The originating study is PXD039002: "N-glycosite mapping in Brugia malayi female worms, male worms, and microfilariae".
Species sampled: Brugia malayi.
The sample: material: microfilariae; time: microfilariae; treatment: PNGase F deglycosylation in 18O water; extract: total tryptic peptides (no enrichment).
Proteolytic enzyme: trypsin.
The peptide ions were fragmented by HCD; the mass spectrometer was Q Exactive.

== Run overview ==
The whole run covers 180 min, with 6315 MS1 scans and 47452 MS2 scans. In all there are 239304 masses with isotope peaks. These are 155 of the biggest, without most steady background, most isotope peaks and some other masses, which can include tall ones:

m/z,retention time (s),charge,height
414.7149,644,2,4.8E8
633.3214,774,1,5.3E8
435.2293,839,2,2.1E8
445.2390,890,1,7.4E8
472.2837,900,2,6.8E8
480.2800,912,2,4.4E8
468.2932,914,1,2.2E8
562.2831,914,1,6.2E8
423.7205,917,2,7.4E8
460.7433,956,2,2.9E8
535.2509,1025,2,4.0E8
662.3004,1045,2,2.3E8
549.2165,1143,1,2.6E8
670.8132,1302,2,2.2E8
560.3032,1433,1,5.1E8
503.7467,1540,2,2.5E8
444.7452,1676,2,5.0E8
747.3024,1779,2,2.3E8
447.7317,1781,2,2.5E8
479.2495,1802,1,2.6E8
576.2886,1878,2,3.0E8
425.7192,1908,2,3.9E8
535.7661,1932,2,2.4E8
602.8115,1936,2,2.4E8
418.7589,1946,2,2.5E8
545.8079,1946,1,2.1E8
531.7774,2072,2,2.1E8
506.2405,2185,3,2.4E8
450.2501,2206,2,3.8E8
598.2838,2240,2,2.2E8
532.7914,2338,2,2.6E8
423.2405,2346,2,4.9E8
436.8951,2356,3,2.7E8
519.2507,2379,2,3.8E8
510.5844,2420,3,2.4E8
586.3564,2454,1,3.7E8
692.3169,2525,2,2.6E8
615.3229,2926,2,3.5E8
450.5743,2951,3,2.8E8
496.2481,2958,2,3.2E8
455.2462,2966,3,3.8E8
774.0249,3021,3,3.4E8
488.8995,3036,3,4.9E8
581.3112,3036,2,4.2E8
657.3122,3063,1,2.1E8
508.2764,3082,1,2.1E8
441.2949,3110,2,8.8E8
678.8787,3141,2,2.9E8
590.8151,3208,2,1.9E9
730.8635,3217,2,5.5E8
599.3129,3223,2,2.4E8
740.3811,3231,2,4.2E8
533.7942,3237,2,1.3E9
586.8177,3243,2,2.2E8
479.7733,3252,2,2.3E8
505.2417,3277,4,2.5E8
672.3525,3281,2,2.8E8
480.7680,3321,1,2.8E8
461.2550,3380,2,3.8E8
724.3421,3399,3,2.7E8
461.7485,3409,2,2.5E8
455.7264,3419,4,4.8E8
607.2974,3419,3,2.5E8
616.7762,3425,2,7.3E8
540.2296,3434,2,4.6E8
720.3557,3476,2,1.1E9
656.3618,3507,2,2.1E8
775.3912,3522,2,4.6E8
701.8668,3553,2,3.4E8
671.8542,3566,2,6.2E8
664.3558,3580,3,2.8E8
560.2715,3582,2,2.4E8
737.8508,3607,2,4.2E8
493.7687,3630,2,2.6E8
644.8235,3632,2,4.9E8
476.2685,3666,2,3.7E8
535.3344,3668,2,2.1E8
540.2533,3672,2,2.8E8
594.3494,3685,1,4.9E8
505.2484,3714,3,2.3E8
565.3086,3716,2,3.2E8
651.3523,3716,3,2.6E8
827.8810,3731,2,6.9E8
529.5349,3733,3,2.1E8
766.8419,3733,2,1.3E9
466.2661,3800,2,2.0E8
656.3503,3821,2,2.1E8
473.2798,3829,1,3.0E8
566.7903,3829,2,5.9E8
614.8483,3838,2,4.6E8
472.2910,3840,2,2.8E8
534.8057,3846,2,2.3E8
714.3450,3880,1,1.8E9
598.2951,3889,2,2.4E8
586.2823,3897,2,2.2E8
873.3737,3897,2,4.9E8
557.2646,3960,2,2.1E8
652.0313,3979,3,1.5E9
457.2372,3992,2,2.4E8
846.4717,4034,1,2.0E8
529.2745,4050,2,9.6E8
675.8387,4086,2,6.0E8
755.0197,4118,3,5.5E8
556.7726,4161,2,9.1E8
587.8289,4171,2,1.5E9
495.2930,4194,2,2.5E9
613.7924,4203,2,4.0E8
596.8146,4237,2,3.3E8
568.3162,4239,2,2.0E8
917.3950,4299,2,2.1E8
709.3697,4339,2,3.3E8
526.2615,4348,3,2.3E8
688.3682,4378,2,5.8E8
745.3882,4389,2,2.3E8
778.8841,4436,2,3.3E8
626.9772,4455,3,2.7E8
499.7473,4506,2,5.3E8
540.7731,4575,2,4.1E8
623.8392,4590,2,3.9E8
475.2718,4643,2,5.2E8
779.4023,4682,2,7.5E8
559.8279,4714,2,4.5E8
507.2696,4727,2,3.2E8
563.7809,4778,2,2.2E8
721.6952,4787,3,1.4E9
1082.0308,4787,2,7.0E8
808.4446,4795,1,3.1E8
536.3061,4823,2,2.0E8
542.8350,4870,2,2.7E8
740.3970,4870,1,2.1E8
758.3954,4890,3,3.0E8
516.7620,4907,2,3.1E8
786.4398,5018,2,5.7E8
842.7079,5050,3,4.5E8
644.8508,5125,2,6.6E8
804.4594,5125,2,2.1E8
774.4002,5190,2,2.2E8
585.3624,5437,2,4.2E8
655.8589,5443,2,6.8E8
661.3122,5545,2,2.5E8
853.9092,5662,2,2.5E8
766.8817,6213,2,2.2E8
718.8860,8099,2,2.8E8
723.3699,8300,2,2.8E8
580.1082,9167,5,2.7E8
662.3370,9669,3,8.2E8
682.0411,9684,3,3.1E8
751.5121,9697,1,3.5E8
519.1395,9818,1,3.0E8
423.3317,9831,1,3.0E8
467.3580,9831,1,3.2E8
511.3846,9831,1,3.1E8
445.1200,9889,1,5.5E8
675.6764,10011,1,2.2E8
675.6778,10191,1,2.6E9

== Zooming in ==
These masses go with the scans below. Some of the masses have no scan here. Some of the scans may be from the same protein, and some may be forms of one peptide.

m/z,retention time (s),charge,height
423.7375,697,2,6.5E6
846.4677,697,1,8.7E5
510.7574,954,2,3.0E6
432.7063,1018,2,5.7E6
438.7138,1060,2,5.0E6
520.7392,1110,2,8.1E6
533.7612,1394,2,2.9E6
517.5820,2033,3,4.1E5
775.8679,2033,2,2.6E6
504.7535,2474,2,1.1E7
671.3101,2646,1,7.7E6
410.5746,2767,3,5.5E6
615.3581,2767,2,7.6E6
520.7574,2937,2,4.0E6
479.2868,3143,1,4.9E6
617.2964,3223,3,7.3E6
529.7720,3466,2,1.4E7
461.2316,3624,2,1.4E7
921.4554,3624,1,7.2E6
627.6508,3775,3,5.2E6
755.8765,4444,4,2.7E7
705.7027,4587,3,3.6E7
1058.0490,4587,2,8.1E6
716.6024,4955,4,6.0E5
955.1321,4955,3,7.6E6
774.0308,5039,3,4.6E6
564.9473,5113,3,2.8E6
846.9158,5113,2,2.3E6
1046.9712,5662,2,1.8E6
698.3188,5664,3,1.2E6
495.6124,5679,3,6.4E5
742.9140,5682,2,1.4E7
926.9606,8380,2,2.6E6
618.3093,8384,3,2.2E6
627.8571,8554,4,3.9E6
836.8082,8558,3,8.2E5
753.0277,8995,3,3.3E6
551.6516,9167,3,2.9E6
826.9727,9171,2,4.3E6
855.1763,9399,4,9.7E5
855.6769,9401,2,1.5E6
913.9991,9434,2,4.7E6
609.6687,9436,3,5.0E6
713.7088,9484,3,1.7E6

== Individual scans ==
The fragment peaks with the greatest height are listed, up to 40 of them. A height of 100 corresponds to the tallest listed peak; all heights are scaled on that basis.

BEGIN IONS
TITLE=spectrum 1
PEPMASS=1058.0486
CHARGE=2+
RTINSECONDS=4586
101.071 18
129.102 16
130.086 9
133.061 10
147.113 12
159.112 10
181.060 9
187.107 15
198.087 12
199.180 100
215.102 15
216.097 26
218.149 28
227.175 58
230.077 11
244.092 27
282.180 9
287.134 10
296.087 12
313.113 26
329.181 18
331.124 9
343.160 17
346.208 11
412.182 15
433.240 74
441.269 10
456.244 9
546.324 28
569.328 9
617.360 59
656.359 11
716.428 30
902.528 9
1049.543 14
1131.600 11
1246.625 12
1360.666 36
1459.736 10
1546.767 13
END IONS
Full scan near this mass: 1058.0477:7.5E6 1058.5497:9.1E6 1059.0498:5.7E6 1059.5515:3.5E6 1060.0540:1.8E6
Explained peaks: y1 +K at 147.113, y2 +A at 218.149, y3 +Q at 346.208, y4 +S at 433.240, y5 +L at 546.324, y6 +A at 617.360, y7 +V at 716.428, y9 +SV at 902.528, y11 +DN at 1131.600, y12 +D at 1246.625, y13 +N at 1360.666, y14 +V at 1459.736, y15 +S at 1546.767, b2 +LI at 227.175, b4 +VD at 441.269, b5 +Q at 569.328, b6 +S at 656.359, y1-18 at 129.102, y1-17 at 130.086, y3-17 at 329.181, a2 at 199.180, prec-17^2 at 1049.543, int SV-28 at 159.112, int SV at 187.107, int QS-18 at 198.087, int VD at 215.102, int QS at 216.097, int ND at 230.077, int DQ at 244.092, int SQA at 287.134, int DQS-18 at 313.113, int DQS at 331.124, int VDQ at 343.160, int IVDQ at 456.244, immonium Q at 101.071
Matches:
* LIVDQSVNDDNSVVALSQAK (0.99)
Source protein: vesicle-fusing ATPase (Bm1994, A0A0J9XXY9)

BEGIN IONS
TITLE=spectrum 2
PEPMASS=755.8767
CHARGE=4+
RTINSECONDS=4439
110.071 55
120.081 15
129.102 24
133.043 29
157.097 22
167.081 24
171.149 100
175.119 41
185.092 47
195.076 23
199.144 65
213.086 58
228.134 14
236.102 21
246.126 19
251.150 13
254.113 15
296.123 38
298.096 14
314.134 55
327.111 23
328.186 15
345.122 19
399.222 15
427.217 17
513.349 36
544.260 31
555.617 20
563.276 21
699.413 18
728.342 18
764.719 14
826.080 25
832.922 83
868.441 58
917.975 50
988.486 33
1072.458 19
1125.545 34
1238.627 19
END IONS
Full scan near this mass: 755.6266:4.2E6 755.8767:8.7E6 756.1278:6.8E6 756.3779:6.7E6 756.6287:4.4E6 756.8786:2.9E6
Explained peaks: y1 +R at 175.119, y4 +PIK at 513.349, y6 +GE at 699.413, y8 +C(+57.02)E at 988.486, y9 +H at 1125.545, y9^2 at 563.276, y10 +I at 1238.627, y14^2 at 832.922, y14^3 at 555.617, y15^2 +A at 868.441, y16^2 +V at 917.975, y20^3 at 764.719, y22^3 +PS at 826.080, b2 +VV at 199.144, b3 +E at 328.186, b5 +TD at 544.260, b7 +PS at 728.342, b10 +PSC(+57.02) at 1072.458, a2 at 171.149, int PS-28 at 157.097, int PS-18 at 167.081, int PS at 185.092, int DP at 213.086, int IH at 251.150, int TDP-18 at 296.123, int HC(+57.02) at 298.096, int TDP at 314.134, int PSC(+57.02)-18 at 327.111, int PSC(+57.02) at 345.122, int PDTI at 427.217, immonium H at 110.071, immonium C(cam) at 133.043
Matches:
* VVETDPSPSC(+57.02)IVAPDTIIHC(+57.02)EGEPIKR isolated at M+1 (0.99)
Source protein: vesicle-fusing ATPase (Bm1994, A0A0J9XXY9)

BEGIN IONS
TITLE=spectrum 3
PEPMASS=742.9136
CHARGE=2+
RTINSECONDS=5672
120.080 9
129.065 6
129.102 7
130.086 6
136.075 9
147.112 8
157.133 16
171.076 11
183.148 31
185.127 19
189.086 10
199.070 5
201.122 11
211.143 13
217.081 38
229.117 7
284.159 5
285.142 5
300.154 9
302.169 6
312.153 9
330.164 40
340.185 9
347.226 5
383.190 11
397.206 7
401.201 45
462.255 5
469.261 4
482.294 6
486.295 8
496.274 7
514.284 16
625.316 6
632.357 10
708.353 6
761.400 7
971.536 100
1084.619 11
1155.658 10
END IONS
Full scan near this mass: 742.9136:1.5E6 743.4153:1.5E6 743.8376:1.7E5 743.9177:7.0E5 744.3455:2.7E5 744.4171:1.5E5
Explained peaks: y1 +K at 147.112, y3 +TV at 347.226, y4 +D at 462.255, y6 +GL at 632.357, y7 +E at 761.400, y9 +PI at 971.536, y10 +L at 1084.619, y11 +A at 1155.658, b2 +TD at 217.081, b3 +I at 330.164, b4 +A at 401.201, b5 +L at 514.284, y1-18 at 129.102, y1-17 at 130.086, b2-18 at 199.070, b3-18 at 312.153, b4-18 at 383.190, b5-18 at 496.274, a2 at 189.086, a3 at 302.169, int IA-28 at 157.133, int LP-28 at 183.148, int IA at 185.127, int TV at 201.122, int LP at 211.143, int DI at 229.117, int DIA at 300.154, int PIE at 340.185, int PIEG at 397.206, int PIEGLD at 625.316
Matches:
* TDIALPIEGLDTVK (0.99)
Source protein: alpha-glucosidase (Bma-atgp-2, A0A0H5SMG8)

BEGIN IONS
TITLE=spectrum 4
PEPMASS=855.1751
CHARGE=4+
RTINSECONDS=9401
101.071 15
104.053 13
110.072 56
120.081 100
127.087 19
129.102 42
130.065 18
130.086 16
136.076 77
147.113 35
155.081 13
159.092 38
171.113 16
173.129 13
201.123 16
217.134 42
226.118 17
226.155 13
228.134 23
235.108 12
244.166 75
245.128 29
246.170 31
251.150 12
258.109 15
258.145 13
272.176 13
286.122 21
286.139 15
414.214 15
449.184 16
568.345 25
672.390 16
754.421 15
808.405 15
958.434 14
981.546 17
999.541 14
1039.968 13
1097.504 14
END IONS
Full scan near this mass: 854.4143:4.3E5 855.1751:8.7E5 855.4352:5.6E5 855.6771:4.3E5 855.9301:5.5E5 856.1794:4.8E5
Explained peaks: y1 +K at 147.113, y2 +P at 244.166, y6 at 672.390, y17^2 at 958.434, y18^2 +Y at 1039.968, b2 +LG at 171.113, b6 at 568.345, b7 +W at 754.421, b9 +LN at 981.546, y1-18 at 129.102, y1-17 at 130.086, y2-18 at 226.155, int TV-28 at 173.129, int TV at 201.123, int PF-28 at 217.134, int VQ at 228.134, int PF at 245.128, int HL at 251.150, int DAV at 286.139, int WLN at 414.214, immonium Q at 101.071, immonium H at 110.072, immonium F at 120.081, immonium Y at 136.076, immonium W at 159.092
Matches:
* LGVQAVWLNPFLYSDDFNDAVQDHLTVDPK isolated at M+1 (0.90)
Source protein: alpha-glucosidase (Bma-atgp-2, A0A0H5SMG8)

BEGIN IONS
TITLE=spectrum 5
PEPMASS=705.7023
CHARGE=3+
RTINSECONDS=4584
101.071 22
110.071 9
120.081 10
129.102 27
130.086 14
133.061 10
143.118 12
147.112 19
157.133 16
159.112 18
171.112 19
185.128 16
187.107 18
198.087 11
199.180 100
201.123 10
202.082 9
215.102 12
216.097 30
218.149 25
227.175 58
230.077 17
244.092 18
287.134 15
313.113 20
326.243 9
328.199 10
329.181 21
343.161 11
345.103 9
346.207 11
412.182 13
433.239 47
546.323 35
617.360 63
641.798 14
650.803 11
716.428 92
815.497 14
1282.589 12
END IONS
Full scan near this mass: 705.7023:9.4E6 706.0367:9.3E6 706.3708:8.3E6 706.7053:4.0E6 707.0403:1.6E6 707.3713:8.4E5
The same neutral mass as scan 1, at another charge and at about the same time. The peaks in common include that scan's b2, y1, y2, y3, y4, y5, y6 and y7.
Explained peaks: y1 +K at 147.112, y2 +A at 218.149, y3 +Q at 346.207, y4 +S at 433.239, y5 +L at 546.323, y6 +A at 617.360, y7 +V at 716.428, y8 +V at 815.497, b2 +LI at 227.175, b3 +V at 326.243, y1-18 at 129.102, y1-17 at 130.086, y2-17 at 201.123, y3-18 at 328.199, y3-17 at 329.181, b12-18 at 1282.589, a2 at 199.180, int VA-28 at 143.118, int AL-28 at 157.133, int SV-28 at 159.112, int VA at 171.112, int AL at 185.128, int SV at 187.107, int QS-18 at 198.087, int NS at 202.082, int VD at 215.102, int QS at 216.097, int ND at 230.077, int DQ at 244.092, int SQA at 287.134, int VDQ at 343.161, int NDD at 345.103, immonium Q at 101.071
Matches:
* LIVDQSVNDDNSVVALSQAK (0.99)
Source protein: vesicle-fusing ATPase (Bm1994, A0A0J9XXY9)

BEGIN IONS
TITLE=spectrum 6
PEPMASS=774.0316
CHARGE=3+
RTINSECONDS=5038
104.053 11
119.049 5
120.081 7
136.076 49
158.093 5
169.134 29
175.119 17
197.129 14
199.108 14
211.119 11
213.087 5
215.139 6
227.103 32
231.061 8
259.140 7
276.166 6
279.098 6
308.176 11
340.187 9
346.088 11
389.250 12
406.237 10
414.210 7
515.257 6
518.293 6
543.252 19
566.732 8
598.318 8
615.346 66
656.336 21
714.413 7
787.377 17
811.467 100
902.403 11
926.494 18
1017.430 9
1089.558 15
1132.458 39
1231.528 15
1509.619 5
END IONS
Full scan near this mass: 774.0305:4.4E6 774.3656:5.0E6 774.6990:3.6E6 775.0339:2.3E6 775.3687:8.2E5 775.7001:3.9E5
Explained peaks: y1 +R at 175.119, y2 +T at 276.166, y3 +I at 389.250, y4 +E at 518.293, y5 +P at 615.346, y5^2 at 308.176, y6 +V at 714.413, y7 +P at 811.467, y7^2 at 406.237, y8 +D at 926.494, y9 +Y at 1089.558, b4 at 414.210, b5 +E at 543.252, b6 +L at 656.336, b7 +M at 787.377, b8 +D at 902.403, b9 +D at 1017.430, b10 +D at 1132.458, b10^2 at 566.732, b11 +V at 1231.528, b13 +YD at 1509.619, y1-17 at 158.093, y2-17 at 259.140, y5-17 at 598.318, b2-17 at 211.119, a5 at 515.257, int PV-28 at 169.134, int PV at 197.129, int PE-28 at 199.108, int DP at 213.087, int IT at 215.139, int PE at 227.103, int DD at 231.061, int YD at 279.098, int PEI at 340.187, int DDD at 346.088, immonium M at 104.053, immonium Y at 136.076
Matches:
* ARGEELMDDDVYDPVPEITR (0.99)
Source protein: vesicle-fusing ATPase (Bm1994, A0A0J9XXY9)

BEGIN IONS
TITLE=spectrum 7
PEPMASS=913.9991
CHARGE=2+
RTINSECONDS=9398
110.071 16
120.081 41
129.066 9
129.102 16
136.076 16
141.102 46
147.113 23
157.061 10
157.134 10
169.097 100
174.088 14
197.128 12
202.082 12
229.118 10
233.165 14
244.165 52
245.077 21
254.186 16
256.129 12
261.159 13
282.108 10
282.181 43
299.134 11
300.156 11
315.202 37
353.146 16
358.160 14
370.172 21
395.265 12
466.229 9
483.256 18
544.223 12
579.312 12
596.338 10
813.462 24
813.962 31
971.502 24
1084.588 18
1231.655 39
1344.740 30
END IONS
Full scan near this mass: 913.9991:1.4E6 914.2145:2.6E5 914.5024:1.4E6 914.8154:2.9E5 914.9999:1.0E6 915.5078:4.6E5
Explained peaks: y1 +K at 147.113, y2 +P at 244.165, y3 +A at 315.202, y10 at 1084.588, y11 +F at 1231.655, y12 +L at 1344.740, y15^2 +PAI at 813.462, b2 +NS at 202.082, b3 +P at 299.134, b4 +A at 370.172, b5 +I at 483.256, b6 +L at 596.338, y1-18 at 129.102, b3-17 at 282.108, b4-17 at 353.146, b5-17 at 466.229, b6-17 at 579.312, a2 at 174.088, int PA-28 at 141.102, int PA at 169.097, int ID at 229.118, int LF-28 at 233.165, int DE at 245.077, int SPA at 256.129, int LF at 261.159, int PAI at 282.181, int LDA at 300.156, int IDE at 358.160, int PAIL at 395.265, immonium F at 120.081, y15^2 iso1 at 813.962
Matches:
* NSPAILFIDELDAIAPK (0.99)
Source protein: vesicle-fusing ATPase (Bm1994, A0A0J9XXY9)

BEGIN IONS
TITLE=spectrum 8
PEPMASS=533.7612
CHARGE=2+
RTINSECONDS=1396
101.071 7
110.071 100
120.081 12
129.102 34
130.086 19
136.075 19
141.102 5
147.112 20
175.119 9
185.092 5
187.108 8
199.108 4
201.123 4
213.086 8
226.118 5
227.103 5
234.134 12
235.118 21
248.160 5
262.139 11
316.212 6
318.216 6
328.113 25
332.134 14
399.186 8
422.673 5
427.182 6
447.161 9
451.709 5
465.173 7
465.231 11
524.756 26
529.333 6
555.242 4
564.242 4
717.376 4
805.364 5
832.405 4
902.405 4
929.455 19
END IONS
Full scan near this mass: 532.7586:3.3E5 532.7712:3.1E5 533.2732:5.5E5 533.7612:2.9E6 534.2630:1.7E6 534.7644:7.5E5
Explained peaks: y1 +K at 147.112, y2 +D at 262.139, y6 at 717.376, y7 +D at 832.405, y8 +P at 929.455, y8^2 at 465.231, b2 +HP at 235.118, b4 +DD at 465.173, b5 +V at 564.242, y1-18 at 129.102, y1-17 at 130.086, b3-18 at 332.134, b4-18 at 447.161, b8-18 at 902.405, prec-18^2 at 524.756, int PD-28 at 185.092, int PD at 213.086, int PDD at 328.113, int PDDV at 427.182, int PDDVQ at 555.242, immonium Q at 101.071, immonium H at 110.071
Matches:
* HPDDVQIDK (0.99)
Source protein: Bm9680 (Bma-erp-44.1, A0A0K0K040)

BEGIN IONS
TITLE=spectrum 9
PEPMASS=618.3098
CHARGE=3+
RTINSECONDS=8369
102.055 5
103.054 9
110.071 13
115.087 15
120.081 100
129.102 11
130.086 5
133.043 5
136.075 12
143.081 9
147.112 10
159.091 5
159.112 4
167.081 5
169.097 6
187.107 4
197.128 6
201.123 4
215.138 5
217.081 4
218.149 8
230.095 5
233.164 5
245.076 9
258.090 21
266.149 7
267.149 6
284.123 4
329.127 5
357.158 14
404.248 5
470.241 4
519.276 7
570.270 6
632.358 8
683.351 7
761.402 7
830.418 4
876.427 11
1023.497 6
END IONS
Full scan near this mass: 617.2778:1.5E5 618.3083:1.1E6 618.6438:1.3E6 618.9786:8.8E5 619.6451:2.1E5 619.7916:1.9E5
Explained peaks: y1 +K at 147.112, y2 +A at 218.149, y3^2 +V at 159.112, y4 +S at 404.248, y5 +D at 519.276, y6 +L at 632.358, y7 +E at 761.402, y8 +D at 876.427, y9 +F at 1023.497, b2 +AA at 143.081, b6 at 570.270, b7 +L at 683.351, b8 +F at 830.418, y1-18 at 129.102, y1-17 at 130.086, y2-17 at 201.123, a2 at 115.087, int AP at 169.097, int SV at 187.107, int DE-28 at 217.081, int PC(+57.02)-28 at 230.095, int DE at 245.076, int PC(+57.02) at 258.090, int APC(+57.02) at 329.127, int PC(+57.02)V at 357.158, int PC(+57.02)VL at 470.241, immonium E at 102.055, immonium F at 120.081, immonium C(cam) at 133.043
Matches:
* AAAPC(+57.02)VLFFDELDSVAK (0.99)
Source protein: vesicle-fusing ATPase (Bm1994, A0A0J9XXY9)

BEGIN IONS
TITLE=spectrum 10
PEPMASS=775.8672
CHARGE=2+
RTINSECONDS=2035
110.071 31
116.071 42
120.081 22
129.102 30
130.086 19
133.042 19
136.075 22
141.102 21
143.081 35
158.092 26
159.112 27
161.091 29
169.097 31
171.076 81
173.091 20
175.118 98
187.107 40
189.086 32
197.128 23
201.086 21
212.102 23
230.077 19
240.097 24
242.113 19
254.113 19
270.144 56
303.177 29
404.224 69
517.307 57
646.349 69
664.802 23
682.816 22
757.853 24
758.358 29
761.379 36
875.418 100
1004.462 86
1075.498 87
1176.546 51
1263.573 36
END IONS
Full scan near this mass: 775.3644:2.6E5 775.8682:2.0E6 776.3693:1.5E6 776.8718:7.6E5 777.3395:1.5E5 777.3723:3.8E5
Explained peaks: y1 +R at 175.118, y2 +Q at 303.177, y3 +T at 404.224, y4 +L at 517.307, y5 +E at 646.349, y6 +D at 761.379, y7 +N at 875.418, y8 +E at 1004.462, y9 +A at 1075.498, y10 +T at 1176.546, y11 +S at 1263.573, y12^2 +T at 682.816, b2 +VS at 187.107, y1-17 at 158.092, b2-18 at 169.097, b3-18 at 270.144, a2 at 159.112, int ST-28 at 161.091, int ST-18 at 171.076, int TA at 173.091, int ST at 189.086, int AE at 201.086, int ND at 230.077
Matches:
* VSTSTAENDELTQR (0.99)
Source protein: BMA-DID-2, isoform b (bma-did-2, A0A1P6BMA1)

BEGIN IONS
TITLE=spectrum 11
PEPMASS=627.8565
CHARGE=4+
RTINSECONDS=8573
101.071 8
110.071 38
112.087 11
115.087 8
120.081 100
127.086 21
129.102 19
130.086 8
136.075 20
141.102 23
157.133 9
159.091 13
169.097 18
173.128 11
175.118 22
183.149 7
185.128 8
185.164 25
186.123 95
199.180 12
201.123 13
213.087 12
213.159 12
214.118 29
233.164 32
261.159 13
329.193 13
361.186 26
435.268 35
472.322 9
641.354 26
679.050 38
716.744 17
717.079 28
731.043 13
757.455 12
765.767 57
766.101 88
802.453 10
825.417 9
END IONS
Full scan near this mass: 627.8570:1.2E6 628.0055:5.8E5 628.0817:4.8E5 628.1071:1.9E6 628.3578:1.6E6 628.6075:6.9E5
Explained peaks: y1 +R at 175.118, y3 +PG at 329.193, y8^2 at 435.268, y18^3 at 641.354, y19^3 +I at 679.050, y20^3 +I at 716.744, y21^3 +F at 765.767, b2 +NV at 214.118, b3 +F at 361.186, a2 at 186.123, int AI-28 at 157.133, int AI at 185.128, int PD at 213.087, int FI-28 at 233.164, int FI at 261.159, immonium R-17 at 112.087, immonium F at 120.081, y20^3 iso1 at 717.079, y21^3 iso1 at 766.101
Matches:
* NVFIIGATNRPDIIDSAILRPGR (0.90)
Source protein: vesicle-fusing ATPase (Bm1994, A0A0J9XXY9)

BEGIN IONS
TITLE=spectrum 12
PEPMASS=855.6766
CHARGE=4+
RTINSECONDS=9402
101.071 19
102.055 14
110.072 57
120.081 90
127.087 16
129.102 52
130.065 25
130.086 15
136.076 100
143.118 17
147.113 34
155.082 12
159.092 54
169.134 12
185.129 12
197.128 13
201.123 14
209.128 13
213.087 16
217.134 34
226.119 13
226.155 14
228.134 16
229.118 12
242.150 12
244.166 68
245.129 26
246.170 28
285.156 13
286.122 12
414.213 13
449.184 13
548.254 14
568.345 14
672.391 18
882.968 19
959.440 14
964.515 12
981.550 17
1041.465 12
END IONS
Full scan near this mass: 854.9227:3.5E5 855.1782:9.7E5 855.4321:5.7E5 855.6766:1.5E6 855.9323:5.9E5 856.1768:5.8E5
Explained peaks: y1 +K at 147.113, y2 +P at 244.166, y6 at 672.391, b6 at 568.345, b9 +WLN at 981.550, y1-18 at 129.102, y1-17 at 130.086, y2-18 at 226.155, a2 at 143.118, int TV at 201.123, int DP at 213.087, int PF-28 at 217.134, int VQ at 228.134, int PF at 245.129, int GVQ at 285.156, int WLN at 414.213, immonium Q at 101.071, immonium H at 110.072, immonium F at 120.081, immonium Y at 136.076, immonium W at 159.092
Matches:
* LGVQAVWLNPFLYSDDFNDAVQDHLTVDPK isolated at M+3 (0.55)
Source protein: alpha-glucosidase (Bma-atgp-2, A0A0H5SMG8), if the peptide is right

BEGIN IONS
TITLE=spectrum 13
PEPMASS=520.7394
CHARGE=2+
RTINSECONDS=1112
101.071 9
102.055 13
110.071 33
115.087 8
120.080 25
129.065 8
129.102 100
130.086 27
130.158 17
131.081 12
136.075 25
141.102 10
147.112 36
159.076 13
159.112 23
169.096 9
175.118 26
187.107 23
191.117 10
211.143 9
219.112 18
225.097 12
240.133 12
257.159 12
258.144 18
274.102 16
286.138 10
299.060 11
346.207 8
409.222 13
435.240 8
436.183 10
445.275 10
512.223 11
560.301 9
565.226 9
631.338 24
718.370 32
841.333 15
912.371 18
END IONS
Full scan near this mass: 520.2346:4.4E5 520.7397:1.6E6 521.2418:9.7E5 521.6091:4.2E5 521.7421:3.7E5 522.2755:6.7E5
Explained peaks: y1 +K at 147.112, y3 +C(+57.02)E at 436.183, y4 +E at 565.226, y6 +FE at 841.333, y7 +A at 912.371, y1-18 at 129.102, y1-17 at 130.086, y2-18 at 258.144, prec-17^2 at 512.223, immonium E at 102.055, immonium F at 120.080
Matches:
* KAFEEC(+57.02)EK (0.99)
Source protein: vesicle-fusing ATPase (Bm1994, A0A0J9XXY9)

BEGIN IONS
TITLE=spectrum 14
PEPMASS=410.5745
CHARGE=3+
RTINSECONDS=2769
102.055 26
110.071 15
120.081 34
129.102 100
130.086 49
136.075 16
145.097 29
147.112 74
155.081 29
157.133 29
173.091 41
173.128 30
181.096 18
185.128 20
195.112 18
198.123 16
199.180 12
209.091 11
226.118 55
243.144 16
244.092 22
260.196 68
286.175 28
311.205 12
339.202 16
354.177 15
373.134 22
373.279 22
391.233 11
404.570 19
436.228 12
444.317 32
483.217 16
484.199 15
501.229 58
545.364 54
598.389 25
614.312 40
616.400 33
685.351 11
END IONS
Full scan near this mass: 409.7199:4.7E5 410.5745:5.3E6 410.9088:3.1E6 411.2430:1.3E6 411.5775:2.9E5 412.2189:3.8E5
Explained peaks: y1 +K at 147.112, y2 +L at 260.196, y3 +I at 373.279, y4 +A at 444.317, y5 +T at 545.364, y6 +A at 616.400, b2 +KN at 243.144, b4 +EE at 501.229, b5 +L at 614.312, b6 +A at 685.351, y1-18 at 129.102, y1-17 at 130.086, y6-18 at 598.389, b2-17 at 226.118, b3-18 at 354.177, b4-18 at 483.217, b4-17 at 484.199, prec-18^3 at 404.570, int AT-28 at 145.097, int AT-18 at 155.081, int LA-28 at 157.133, int AT at 173.091, int LA at 185.128, int NE at 244.092, int LAT at 286.175, int NEE at 373.134, immonium E at 102.055
Matches:
* KNEELATAILK (0.99)
Source protein: vesicle-fusing ATPase (Bm1994, A0A0J9XXY9)

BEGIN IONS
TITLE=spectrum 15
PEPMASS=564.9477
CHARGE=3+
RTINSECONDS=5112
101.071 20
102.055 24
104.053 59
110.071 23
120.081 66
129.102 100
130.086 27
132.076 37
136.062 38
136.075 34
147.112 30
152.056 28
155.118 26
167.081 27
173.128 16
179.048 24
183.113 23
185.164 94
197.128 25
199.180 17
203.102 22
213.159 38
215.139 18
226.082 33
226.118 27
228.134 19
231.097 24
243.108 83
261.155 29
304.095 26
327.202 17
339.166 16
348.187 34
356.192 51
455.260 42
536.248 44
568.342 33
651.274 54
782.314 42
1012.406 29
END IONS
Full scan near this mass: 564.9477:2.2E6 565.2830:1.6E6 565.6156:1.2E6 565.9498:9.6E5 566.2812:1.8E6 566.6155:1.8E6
Explained peaks: y1 +K at 147.112, y2 +N at 261.155, y3 +S at 348.187, y5 +GM at 536.248, y6 +D at 651.274, y7 +M at 782.314, y9 +TE at 1012.406, b2 +VI at 213.159, b3 +N at 327.202, b4 +Q at 455.260, b5 +I at 568.342, y1-18 at 129.102, y1-17 at 130.086, a2 at 185.164, int LT-18 at 197.128, int TE-28 at 203.102, int LT at 215.139, int IN at 228.134, int TE at 231.097, int NQ at 243.108, int MDG at 304.095, int INQ at 356.192, immonium Q at 101.071, immonium E at 102.055, immonium M at 104.053
Matches:
* VINQILTEMDGMSNK (0.99)
Source protein: vesicle-fusing ATPase (Bm1994, A0A0J9XXY9)

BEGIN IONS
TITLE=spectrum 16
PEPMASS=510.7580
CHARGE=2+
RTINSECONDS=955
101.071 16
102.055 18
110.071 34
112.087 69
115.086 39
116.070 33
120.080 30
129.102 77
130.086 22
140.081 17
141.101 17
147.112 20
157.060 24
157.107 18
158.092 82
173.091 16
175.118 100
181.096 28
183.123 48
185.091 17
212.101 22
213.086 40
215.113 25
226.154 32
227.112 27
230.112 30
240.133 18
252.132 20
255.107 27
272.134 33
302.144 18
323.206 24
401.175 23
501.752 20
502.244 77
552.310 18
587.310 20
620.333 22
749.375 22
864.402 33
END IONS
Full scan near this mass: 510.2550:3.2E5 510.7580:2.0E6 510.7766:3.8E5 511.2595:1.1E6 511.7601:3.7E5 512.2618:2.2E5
Explained peaks: y1 +R at 175.118, y6 at 620.333, y7 +E at 749.375, y8 +D at 864.402, b2 +RD at 272.134, b3 +E at 401.175, y1-18 at 157.107, y1-17 at 158.092, y2-17 at 215.113, y3-17 at 302.144, b2-17 at 255.107, prec-18^2 at 501.752, prec-17^2 at 502.244, immonium E at 102.055, immonium R-17 at 112.087
Matches:
* RDETISSGR (0.99)
Source protein: alpha-glucosidase (Bma-atgp-2, A0A0H5SMG8)

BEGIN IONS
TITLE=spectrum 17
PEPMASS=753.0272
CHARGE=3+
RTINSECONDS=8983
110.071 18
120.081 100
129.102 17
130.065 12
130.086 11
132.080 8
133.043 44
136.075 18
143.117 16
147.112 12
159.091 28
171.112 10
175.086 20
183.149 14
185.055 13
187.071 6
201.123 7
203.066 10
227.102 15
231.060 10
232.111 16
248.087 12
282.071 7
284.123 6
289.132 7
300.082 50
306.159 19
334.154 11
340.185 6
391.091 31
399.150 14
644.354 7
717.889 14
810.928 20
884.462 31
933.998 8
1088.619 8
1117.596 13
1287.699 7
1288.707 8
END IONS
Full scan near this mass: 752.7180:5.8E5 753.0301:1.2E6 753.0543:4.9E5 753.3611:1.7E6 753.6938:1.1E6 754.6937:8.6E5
Explained peaks: y1 +K at 147.112, y10 at 1117.596, y12 +GI at 1287.699, y12^2 at 644.354, y13^2 +F at 717.889, y14^2 +W at 810.928, y15^2 +F at 884.462, y16^2 +V at 933.998, b2 +DD at 231.060, b3 +C(+57.02) at 391.091, y1-18 at 129.102, y1-17 at 130.086, y2-17 at 201.123, a2 at 203.066, int GI-28 at 143.117, int GI at 171.112, int GE at 187.071, int PE at 227.102, int FW-28 at 306.159, int FW at 334.154, int PEL at 340.185, immonium F at 120.081, immonium C(cam) at 133.043, immonium W at 159.091, y12 iso1 at 1288.707
Matches:
* DDC(+57.02)VFWFGIGEAFRPELAK (0.90)
Source protein: Bm9680 (Bma-erp-44.1, A0A0K0K040)

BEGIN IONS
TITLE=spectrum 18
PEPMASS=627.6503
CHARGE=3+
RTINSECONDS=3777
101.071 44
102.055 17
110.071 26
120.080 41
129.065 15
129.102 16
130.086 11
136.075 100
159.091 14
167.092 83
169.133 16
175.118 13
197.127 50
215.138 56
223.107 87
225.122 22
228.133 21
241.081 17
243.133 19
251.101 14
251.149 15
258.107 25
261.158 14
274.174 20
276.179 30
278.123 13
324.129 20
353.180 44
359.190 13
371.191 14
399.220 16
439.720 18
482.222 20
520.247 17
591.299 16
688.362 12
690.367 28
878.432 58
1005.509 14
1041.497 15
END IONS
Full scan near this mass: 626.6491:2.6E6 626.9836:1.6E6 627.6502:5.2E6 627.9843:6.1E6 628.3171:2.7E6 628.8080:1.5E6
Explained peaks: y3 +PDK at 359.190, y7 at 878.432, y7^2 at 439.720, y8 +Y at 1041.497, b2 +EL at 243.133, b3 +Q at 371.191, y1-18 at 129.102, y1-17 at 130.086, b2-18 at 225.122, b3-18 at 353.180, b4-18 at 482.222, a1 at 102.055, a2 at 215.138, int PVEH(+57.02) at 520.247, immonium Q at 101.071, immonium H at 110.071, immonium Y at 136.075
Matches:
* ELQELVQYPVEH(+57.02)PDK (0.35)
Source protein: vesicle-fusing ATPase (Bm1994, A0A0J9XXY9), if the peptide is right

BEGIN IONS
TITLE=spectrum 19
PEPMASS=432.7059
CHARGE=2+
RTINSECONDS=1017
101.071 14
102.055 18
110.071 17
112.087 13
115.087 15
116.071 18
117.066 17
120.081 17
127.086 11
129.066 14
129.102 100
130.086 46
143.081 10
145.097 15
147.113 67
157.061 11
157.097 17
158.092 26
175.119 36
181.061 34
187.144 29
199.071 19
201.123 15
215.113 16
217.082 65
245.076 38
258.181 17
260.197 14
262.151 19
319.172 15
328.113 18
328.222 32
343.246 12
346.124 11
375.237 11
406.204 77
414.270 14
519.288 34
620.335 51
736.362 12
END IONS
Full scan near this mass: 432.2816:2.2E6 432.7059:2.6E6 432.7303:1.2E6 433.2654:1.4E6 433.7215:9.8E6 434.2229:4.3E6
Against scan 16, this peptide measures about 156.10 Da lighter. Shared peaks include that scan's y1 and y6. Shifted by that mass: scan 16's b3 to 245.076 (b2 here).
Explained peaks: y1 +R at 175.119, y3 +SG at 319.172, y4 +S at 406.204, y5 +I at 519.288, y6 +T at 620.335, b2 +DE at 245.076, b3 +T at 346.124, y1-17 at 158.092, y2-17 at 215.113, b3-18 at 328.113, a2 at 217.082, immonium E at 102.055, immonium R-17 at 112.087
Matches:
* DETISSGR (0.90)
Source protein: alpha-glucosidase (Bma-atgp-2, A0A0H5SMG8)

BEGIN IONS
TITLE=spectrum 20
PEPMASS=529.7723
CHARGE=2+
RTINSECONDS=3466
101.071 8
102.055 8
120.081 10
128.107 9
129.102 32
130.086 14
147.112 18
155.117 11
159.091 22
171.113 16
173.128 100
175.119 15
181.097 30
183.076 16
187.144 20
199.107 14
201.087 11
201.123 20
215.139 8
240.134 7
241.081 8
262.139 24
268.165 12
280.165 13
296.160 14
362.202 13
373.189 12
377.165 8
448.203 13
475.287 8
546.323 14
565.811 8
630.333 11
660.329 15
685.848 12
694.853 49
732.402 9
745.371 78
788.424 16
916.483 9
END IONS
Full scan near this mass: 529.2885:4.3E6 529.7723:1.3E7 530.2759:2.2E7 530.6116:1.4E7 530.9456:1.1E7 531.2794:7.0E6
Explained peaks: y1 +K at 147.112, y2 +D at 262.139, y3 +D at 377.165, y4 +A at 448.203, y7 +PTV at 745.371, y7^2 at 373.189, b2 +(+42.01)-AS at 201.087, y1-18 at 129.102, y1-17 at 130.086, b2-18 at 183.076, b3-18 at 296.160
Matches:
* (+42.01)-ASIPTVADDK (0.99)
Source protein: vesicle-fusing ATPase (Bm1994, A0A0J9XXY9)

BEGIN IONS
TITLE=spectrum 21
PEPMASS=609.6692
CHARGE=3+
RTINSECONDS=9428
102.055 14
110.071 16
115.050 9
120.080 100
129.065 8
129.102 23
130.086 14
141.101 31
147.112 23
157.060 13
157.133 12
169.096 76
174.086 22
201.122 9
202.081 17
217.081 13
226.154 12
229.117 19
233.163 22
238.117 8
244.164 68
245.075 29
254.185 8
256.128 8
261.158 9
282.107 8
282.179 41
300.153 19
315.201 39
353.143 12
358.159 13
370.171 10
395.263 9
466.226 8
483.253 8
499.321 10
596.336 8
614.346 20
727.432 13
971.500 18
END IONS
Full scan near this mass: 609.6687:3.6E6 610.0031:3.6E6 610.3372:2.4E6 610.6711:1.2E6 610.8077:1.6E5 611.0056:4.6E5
The same neutral mass as scan 7, in a different charge state. Recurring here: that scan's b2, b4, b5, b6, y1, y2 and y3.
Explained peaks: y1 +K at 147.112, y2 +P at 244.164, y3 +A at 315.201, y5 +AI at 499.321, y6 +D at 614.346, y7 +L at 727.432, y9 +DE at 971.500, b2 +NS at 202.081, b4 +PA at 370.171, b5 +I at 483.253, b6 +L at 596.336, y1-18 at 129.102, y1-17 at 130.086, y2-18 at 226.154, b3-17 at 282.107, b4-17 at 353.143, b5-17 at 466.226, a2 at 174.086, int PA-28 at 141.101, int PA at 169.096, int ID-28 at 201.122, int DE-28 at 217.081, int ID at 229.117, int LF-28 at 233.163, int SPA-18 at 238.117, int DE at 245.075, int SPA at 256.128, int LF at 261.158, int PAI at 282.179, int LDA at 300.153, int IDE at 358.159, int PAIL at 395.263, immonium E at 102.055, immonium F at 120.080
Matches:
* NSPAILFIDELDAIAPK (0.99)
Source protein: vesicle-fusing ATPase (Bm1994, A0A0J9XXY9)

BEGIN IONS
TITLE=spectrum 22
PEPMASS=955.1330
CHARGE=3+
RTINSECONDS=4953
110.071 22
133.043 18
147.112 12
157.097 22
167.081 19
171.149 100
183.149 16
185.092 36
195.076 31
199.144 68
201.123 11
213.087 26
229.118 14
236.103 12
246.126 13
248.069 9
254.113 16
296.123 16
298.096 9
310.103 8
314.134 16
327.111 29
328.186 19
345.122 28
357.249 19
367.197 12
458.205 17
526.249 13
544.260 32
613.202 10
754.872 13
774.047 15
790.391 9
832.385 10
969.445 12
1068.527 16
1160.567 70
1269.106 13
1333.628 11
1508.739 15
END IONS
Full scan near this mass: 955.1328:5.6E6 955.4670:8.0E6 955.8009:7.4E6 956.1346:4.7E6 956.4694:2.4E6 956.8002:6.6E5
Explained peaks: y1 +K at 147.112, y3 +PI at 357.249, y7 at 832.385, y8 +H at 969.445, y13 at 1508.739, y13^2 at 754.872, y14^2 +A at 790.391, y19^2 at 1068.527, y21^2 +PS at 1160.567, b2 +VV at 199.144, b3 +E at 328.186, b5 +TD at 544.260, b5-18 at 526.249, a2 at 171.149, int PS-28 at 157.097, int PS-18 at 167.081, int PS at 185.092, int VE-28 at 201.123, int DP at 213.087, int VE at 229.118, int SC(+57.02) at 248.069, int TDP-18 at 296.123, int HC(+57.02) at 298.096, int TDP at 314.134, int PSC(+57.02)-18 at 327.111, int PSC(+57.02) at 345.122, int PSC(+57.02)I at 458.205, immonium H at 110.071, immonium C(cam) at 133.043
Matches:
* VVETDPSPSC(+57.02)IVAPDTIIHC(+57.02)EGEPIK (0.90)
Source protein: vesicle-fusing ATPase (Bm1994, A0A0J9XXY9)

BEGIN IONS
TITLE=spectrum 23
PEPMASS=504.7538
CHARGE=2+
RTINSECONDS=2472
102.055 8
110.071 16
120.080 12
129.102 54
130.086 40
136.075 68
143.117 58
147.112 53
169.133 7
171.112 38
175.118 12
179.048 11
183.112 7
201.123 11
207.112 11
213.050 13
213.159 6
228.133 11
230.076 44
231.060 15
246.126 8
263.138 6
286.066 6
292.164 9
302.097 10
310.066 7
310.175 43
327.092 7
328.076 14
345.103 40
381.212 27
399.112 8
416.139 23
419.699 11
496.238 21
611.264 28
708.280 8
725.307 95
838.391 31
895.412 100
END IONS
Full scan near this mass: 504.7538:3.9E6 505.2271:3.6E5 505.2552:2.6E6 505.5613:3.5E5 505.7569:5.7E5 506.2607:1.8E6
Explained peaks: y1 +K at 147.112, y2 +Y at 310.175, y3 +A at 381.212, y4 +D at 496.238, y5 +D at 611.264, y6 +N at 725.307, y7 +I at 838.391, y7^2 at 419.699, y8 +G at 895.412, b2 +LG at 171.112, y1-18 at 129.102, y1-17 at 130.086, y2-18 at 292.164, y6-17 at 708.280, a2 at 143.117, int IN at 228.133, int ND at 230.076, int DD at 231.060, int DDA at 302.097, int NDD at 345.103, int NDDA at 416.139, immonium Y at 136.075
Matches:
* LGINDDAYK (0.99)
Source protein: alpha-glucosidase (Bma-atgp-2, A0A0H5SMG8)

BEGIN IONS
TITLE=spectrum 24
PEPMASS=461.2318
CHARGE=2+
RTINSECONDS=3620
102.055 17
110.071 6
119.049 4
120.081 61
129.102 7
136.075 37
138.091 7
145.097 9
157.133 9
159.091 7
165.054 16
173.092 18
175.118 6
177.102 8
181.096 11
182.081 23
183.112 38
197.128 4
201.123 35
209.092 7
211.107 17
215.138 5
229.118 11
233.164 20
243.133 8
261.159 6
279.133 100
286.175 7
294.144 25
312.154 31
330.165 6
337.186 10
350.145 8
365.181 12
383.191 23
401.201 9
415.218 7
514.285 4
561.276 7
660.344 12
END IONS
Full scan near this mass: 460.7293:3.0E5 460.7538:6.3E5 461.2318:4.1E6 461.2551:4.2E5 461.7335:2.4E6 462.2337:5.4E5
Explained peaks: y1 +Y at 182.081, y2 +P at 279.133, b2 +EV at 229.118, b3 +T at 330.165, b4 +A at 401.201, b5 +I at 514.285, b2-18 at 211.107, b3-18 at 312.154, b4-18 at 383.191, a1 at 102.055, a2 at 201.123, int TA-28 at 145.097, int TA at 173.092, int IE-28 at 215.138, int IE at 243.133, int TAI at 286.175, int TAIE at 415.218, immonium Y at 136.075
Matches:
* EVTAIEPY (0.99)
Source protein: Bm5638 (Bm5638, A0A0J9XNP2)

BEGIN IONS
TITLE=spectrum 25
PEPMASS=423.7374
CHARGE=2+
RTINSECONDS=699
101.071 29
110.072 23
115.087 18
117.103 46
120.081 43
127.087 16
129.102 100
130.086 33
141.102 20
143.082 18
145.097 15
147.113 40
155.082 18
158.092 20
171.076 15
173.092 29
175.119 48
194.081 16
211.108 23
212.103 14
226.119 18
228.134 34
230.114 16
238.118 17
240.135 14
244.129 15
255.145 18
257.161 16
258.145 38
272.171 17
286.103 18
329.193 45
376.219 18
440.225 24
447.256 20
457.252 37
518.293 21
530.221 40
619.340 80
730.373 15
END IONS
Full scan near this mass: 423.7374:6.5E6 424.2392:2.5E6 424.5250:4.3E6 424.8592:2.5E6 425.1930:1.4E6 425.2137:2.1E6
Explained peaks: y1 +K at 147.113, y3 +TQ at 376.219, y4 +A at 447.256, y5 +A at 518.293, y6 +T at 619.340, b2 +VQ at 228.134, y1-18 at 129.102, y1-17 at 130.086, y2-18 at 257.161, y2-17 at 258.145, y7-17 at 730.373, b2-17 at 211.108, int TAA-18 at 226.119, int TAA at 244.129, immonium Q at 101.071
Matches:
* VQTAATQK (0.99)
Source protein: BMA-DID-2, isoform b (bma-did-2, A0A1P6BMA1)

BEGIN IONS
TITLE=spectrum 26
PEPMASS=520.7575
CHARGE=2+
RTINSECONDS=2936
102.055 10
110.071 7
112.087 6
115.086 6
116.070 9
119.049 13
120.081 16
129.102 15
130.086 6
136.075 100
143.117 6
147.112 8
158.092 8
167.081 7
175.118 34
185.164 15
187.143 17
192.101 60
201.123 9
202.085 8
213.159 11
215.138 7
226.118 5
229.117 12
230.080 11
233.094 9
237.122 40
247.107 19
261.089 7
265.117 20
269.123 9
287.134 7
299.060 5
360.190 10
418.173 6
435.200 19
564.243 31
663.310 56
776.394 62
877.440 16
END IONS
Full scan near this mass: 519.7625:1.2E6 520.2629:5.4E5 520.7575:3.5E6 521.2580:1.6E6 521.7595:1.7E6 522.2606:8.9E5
Explained peaks: y1 +R at 175.118, y3 +ME at 435.200, y4 +E at 564.243, y5 +V at 663.310, y6 +I at 776.394, y7 +T at 877.440, b2 +YT at 265.117, y1-17 at 158.092, y2-17 at 287.134, y3-17 at 418.173, b2-18 at 247.107, b3-18 at 360.190, a2 at 237.122, int IV-28 at 185.164, int TI-28 at 187.143, int VE-28 at 201.123, int IV at 213.159, int TI at 215.138, int VE at 229.117, int EM-28 at 233.094, int EM at 261.089, immonium E at 102.055, immonium R-17 at 112.087, immonium Y at 136.075
Matches:
* YTIVEMER (0.99)
Source protein: alpha-glucosidase (Bma-atgp-2, A0A0H5SMG8)

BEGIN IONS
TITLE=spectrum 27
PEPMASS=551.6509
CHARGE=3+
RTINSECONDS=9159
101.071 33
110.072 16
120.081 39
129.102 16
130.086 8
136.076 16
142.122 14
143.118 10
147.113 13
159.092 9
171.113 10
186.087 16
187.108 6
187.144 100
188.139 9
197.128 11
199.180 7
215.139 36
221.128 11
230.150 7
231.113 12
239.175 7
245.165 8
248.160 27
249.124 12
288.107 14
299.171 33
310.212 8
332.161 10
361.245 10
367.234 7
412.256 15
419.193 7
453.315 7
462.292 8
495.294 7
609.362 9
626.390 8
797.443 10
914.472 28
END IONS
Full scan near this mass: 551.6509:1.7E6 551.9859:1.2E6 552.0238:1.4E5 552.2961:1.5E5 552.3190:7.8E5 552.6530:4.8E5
Explained peaks: y1 +K at 147.113, y2 +T at 248.160, y3 +I at 361.245, y4 +T at 462.292, y5 +F at 609.362, y7 +ST at 797.443, b2 +TI at 215.139, b6 at 626.390, y1-18 at 129.102, y1-17 at 130.086, y2-18 at 230.150, b2-18 at 197.128, b3-18 at 310.212, b4-18 at 367.234, b5-18 at 495.294, a2 at 187.144, int IG-28 at 143.118, int IG at 171.113, int GQ at 186.087, int TF-28 at 221.128, int TF-18 at 231.113, int TF at 249.124, int IGQ at 299.171, int IIGQ at 412.256, immonium Q at 101.071, immonium F at 120.081
Matches:
* TIIGQLIN(+0.98)STFTITK isolated at M+2 (0.90)
Source protein: alpha-glucosidase (Bma-atgp-2, A0A0H5SMG8)

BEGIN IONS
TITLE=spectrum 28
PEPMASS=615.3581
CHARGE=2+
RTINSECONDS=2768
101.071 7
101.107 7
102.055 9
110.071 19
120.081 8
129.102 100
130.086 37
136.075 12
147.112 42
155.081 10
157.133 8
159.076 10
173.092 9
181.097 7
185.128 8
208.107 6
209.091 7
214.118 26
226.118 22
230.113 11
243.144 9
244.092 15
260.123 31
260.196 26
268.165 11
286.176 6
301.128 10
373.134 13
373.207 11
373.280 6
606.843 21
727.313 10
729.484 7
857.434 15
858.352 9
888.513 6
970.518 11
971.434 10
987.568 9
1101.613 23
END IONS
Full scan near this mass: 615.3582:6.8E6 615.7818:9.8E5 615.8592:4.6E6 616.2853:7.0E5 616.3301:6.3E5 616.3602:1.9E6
The same neutral mass as scan 14, at another charge and at about the same time. Recurring here: scan 14's b2, y1, y2 and y3.
Explained peaks: y1 +K at 147.112, y2 +L at 260.196, y3 +I at 373.280, y7 at 729.484, y9 +EE at 987.568, y10 +N at 1101.613, b2 +KN at 243.144, b8 at 857.434, b9 +I at 970.518, y1-18 at 129.102, y1-17 at 130.086, b2-17 at 226.118, a1 at 101.107, prec-17^2 at 606.843, int LAT-18 at 268.165, int LAT at 286.176, int NEE at 373.134, immonium E at 102.055
Matches:
* KNEELATAILK (0.99)
Source protein: vesicle-fusing ATPase (Bm1994, A0A0J9XXY9)

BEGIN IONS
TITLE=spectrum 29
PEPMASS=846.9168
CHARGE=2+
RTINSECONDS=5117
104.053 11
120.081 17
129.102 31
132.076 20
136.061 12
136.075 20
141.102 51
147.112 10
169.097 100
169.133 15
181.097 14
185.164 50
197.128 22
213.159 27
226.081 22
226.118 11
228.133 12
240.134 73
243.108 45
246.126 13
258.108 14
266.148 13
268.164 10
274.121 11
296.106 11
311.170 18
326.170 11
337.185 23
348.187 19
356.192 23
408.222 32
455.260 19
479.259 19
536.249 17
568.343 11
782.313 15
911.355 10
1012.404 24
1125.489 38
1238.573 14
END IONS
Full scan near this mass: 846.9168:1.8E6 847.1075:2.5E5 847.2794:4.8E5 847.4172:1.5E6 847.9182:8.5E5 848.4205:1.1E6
Same neutral mass as scan 15, in a different charge state and at about the same time. Shared peaks include scan 15's b2, b4, b5, y1, y3, y5, y7 and y9.
Explained peaks: y1 +K at 147.112, y3 +SN at 348.187, y5 +GM at 536.249, y7 +MD at 782.313, y8 +E at 911.355, y9 +T at 1012.404, y10 +L at 1125.489, y11 +I at 1238.573, b2 +VI at 213.159, b4 +NQ at 455.260, b5 +I at 568.343, y1-18 at 129.102, a2 at 185.164, int INQ at 356.192, immonium M at 104.053
Matches:
* VINQILTEMDGMSNK (0.99)
Source protein: vesicle-fusing ATPase (Bm1994, A0A0J9XXY9)

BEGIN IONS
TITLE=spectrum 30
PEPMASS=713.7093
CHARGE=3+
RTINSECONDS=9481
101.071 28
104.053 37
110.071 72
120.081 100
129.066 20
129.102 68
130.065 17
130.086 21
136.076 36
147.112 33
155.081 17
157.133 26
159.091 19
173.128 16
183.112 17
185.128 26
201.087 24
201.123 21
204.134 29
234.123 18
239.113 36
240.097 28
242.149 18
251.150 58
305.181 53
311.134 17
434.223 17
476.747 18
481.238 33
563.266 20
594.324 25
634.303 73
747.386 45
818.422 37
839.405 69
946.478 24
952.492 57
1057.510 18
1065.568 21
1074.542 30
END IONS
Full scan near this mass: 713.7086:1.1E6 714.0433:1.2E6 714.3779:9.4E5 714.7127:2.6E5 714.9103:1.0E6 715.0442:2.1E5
Explained peaks: y1 +K at 147.112, y2 +G at 204.134, y3 +T at 305.181, y4 +E at 434.223, y5 +E at 563.266, y6 +A at 634.303, y7 +I at 747.386, y8 +A at 818.422, y9 +Q at 946.478, y10 +Q at 1074.542, b2 +LH at 251.150, b4 +TE at 481.238, b5 +I at 594.324, b7 +MN at 839.405, b8 +L at 952.492, b8^2 at 476.747, b9 +L at 1065.568, y1-18 at 129.102, y1-17 at 130.086, y10-17 at 1057.510, int AI-28 at 157.133, int AI at 185.128, int AE at 201.087, int HT at 239.113, int LQ at 242.149, immonium Q at 101.071, immonium M at 104.053, immonium H at 110.071
Matches:
* LHTEIMNLLQQAIAEETGK (0.99)
Source protein: Bm10274 (Bm10274, A0A0K0IMP2)

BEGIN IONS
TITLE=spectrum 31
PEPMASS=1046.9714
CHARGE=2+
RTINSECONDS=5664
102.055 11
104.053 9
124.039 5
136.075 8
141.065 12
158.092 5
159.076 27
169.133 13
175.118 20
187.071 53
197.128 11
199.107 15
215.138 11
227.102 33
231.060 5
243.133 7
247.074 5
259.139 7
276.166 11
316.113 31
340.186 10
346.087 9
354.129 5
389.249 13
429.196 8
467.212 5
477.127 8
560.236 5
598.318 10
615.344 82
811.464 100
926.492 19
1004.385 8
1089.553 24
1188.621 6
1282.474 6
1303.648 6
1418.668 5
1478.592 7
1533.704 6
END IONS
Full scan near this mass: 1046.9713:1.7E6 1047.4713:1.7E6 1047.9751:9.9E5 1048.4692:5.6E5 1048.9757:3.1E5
Compared with scan 6, this peptide measures about 227.14 Da lighter. Shared peaks include scan 6's y1, y2, y3, y5, y7, y8 and y9. Moved by the same mass: that scan's b4 to 187.071 (b2 here), b5 to 316.113 (b3 here), b6 to 429.196 (b4 here), b7 to 560.236 (b5 here), b11 to 1004.385 (b9 here).
Explained peaks: y1 +R at 175.118, y2 +T at 276.166, y3 +I at 389.249, y5 +PE at 615.344, y7 +PV at 811.464, y8 +D at 926.492, y9 +Y at 1089.553, y10 +V at 1188.621, y11 +D at 1303.648, y12 +D at 1418.668, y13 +D at 1533.704, b2 +GE at 187.071, b3 +E at 316.113, b4 +L at 429.196, b5 +M at 560.236, b9 at 1004.385, b11 +YD at 1282.474, b13 +PV at 1478.592, y1-17 at 158.092, y2-17 at 259.139, y5-17 at 598.318, a2 at 159.076, int PV-28 at 169.133, int PV at 197.128, int PE-28 at 199.107, int IT at 215.138, int PE at 227.102, int DD at 231.060, int EL at 243.133, int MD at 247.074, int PEI at 340.186, int DDD at 346.087, int MDDD at 477.127, immonium E at 102.055, immonium M at 104.053, immonium Y at 136.075
Matches:
* GEELMDDDVYDPVPEITR (0.99)
Source protein: vesicle-fusing ATPase (Bm1994, A0A0J9XXY9)

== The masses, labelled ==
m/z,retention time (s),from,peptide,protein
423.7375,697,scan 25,VQTAATQK,bma-did-2
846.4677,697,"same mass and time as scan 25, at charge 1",VQTAATQK,bma-did-2
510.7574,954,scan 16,RDETISSGR,Bma-atgp-2
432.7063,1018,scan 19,DETISSGR,Bma-atgp-2
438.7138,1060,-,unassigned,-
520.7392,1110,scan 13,KAFEEC(+57.02)EK,vesicle-fusing ATPase (A0A0J9XXY9)
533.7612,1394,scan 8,HPDDVQIDK,Bma-erp-44.1
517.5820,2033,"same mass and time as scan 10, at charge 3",VSTSTAENDELTQR,bma-did-2
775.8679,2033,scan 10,VSTSTAENDELTQR,bma-did-2
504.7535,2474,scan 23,LGINDDAYK,Bma-atgp-2
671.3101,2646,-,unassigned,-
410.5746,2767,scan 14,KNEELATAILK,vesicle-fusing ATPase (A0A0J9XXY9)
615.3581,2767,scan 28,KNEELATAILK,vesicle-fusing ATPase (A0A0J9XXY9)
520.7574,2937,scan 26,YTIVEMER,Bma-atgp-2
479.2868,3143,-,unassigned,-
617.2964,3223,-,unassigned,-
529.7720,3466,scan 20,(+42.01)-ASIPTVADDK,vesicle-fusing ATPase (A0A0J9XXY9)
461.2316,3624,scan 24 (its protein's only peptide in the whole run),EVTAIEPY,Bm5638 (A0A0J9XNP2) (rests on one peptide)
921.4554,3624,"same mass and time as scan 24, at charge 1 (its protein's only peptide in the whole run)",EVTAIEPY,Bm5638 (A0A0J9XNP2) (rests on one peptide)
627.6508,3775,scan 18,ELQELVQYPVEH(+57.02)PDK (only a guess),"vesicle-fusing ATPase (A0A0J9XXY9), if the peptide is right"
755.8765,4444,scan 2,VVETDPSPSC(+57.02)IVAPDTIIHC(+57.02)EGEPIKR isolated at M+1,vesicle-fusing ATPase (A0A0J9XXY9)
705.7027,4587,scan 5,LIVDQSVNDDNSVVALSQAK,vesicle-fusing ATPase (A0A0J9XXY9)
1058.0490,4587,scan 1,LIVDQSVNDDNSVVALSQAK,vesicle-fusing ATPase (A0A0J9XXY9)
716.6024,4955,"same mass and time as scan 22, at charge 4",VVETDPSPSC(+57.02)IVAPDTIIHC(+57.02)EGEPIK,vesicle-fusing ATPase (A0A0J9XXY9)
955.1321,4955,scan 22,VVETDPSPSC(+57.02)IVAPDTIIHC(+57.02)EGEPIK,vesicle-fusing ATPase (A0A0J9XXY9)
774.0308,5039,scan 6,ARGEELMDDDVYDPVPEITR,vesicle-fusing ATPase (A0A0J9XXY9)
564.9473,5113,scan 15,VINQILTEMDGMSNK,vesicle-fusing ATPase (A0A0J9XXY9)
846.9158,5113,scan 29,VINQILTEMDGMSNK,vesicle-fusing ATPase (A0A0J9XXY9)
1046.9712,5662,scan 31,GEELMDDDVYDPVPEITR,vesicle-fusing ATPase (A0A0J9XXY9)
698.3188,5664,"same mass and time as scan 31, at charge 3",GEELMDDDVYDPVPEITR,vesicle-fusing ATPase (A0A0J9XXY9)
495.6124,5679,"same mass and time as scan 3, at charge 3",TDIALPIEGLDTVK,Bma-atgp-2
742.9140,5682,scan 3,TDIALPIEGLDTVK,Bma-atgp-2
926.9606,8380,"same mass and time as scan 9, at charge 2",AAAPC(+57.02)VLFFDELDSVAK,vesicle-fusing ATPase (A0A0J9XXY9)
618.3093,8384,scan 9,AAAPC(+57.02)VLFFDELDSVAK,vesicle-fusing ATPase (A0A0J9XXY9)
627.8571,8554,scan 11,NVFIIGATNRPDIIDSAILRPGR,vesicle-fusing ATPase (A0A0J9XXY9)
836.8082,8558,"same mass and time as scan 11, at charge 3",NVFIIGATNRPDIIDSAILRPGR,vesicle-fusing ATPase (A0A0J9XXY9)
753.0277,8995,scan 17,DDC(+57.02)VFWFGIGEAFRPELAK,Bma-erp-44.1
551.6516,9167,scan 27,TIIGQLIN(+0.98)STFTITK isolated at M+2,Bma-atgp-2
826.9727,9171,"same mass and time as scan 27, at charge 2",TIIGQLIN(+0.98)STFTITK isolated at M+2,Bma-atgp-2
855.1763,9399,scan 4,LGVQAVWLNPFLYSDDFNDAVQDHLTVDPK isolated at M+1,Bma-atgp-2
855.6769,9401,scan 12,LGVQAVWLNPFLYSDDFNDAVQDHLTVDPK isolated at M+3 (uncertain),"Bma-atgp-2, if the peptide is right"
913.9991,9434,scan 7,NSPAILFIDELDAIAPK,vesicle-fusing ATPase (A0A0J9XXY9)
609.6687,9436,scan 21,NSPAILFIDELDAIAPK,vesicle-fusing ATPase (A0A0J9XXY9)
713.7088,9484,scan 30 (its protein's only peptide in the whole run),LHTEIMNLLQQAIAEETGK,Bm10274 (A0A0K0IMP2) (rests on one peptide)

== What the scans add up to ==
- Scans 1, 2, 5, 6, 7, 9, 11, 13, 14, 15, 20, 21, 22, 28, 29 and 31: 12 peptides of vesicle-fusing ATPase (Bm1994, A0A0J9XXY9). These scans cover residues 2-11, 14-24, 32-51, 171-197, 294-318, 574-590, 606-620, 622-644 and 724-743 of its 812 residues. Scan 18 may belong here too.
- Scans 3, 4, 16, 19, 23, 26 and 27: 7 peptides of alpha-glucosidase (Bma-atgp-2, A0A0H5SMG8). These scans cover residues 162-169, 254-292, 626-649 and 671-684 of its 730 residues. Scan 12 may belong here too.
- Scans 8 and 17: 2 peptides of Bm9680 (Bma-erp-44.1, A0A0K0K040). These scans cover residues 222-240 and 303-311 of its 449 residues.
- Scans 10 and 25: 2 peptides of BMA-DID-2, isoform b (bma-did-2, A0A1P6BMA1). These scans cover residues 78-85 and 177-190 of its 197 residues.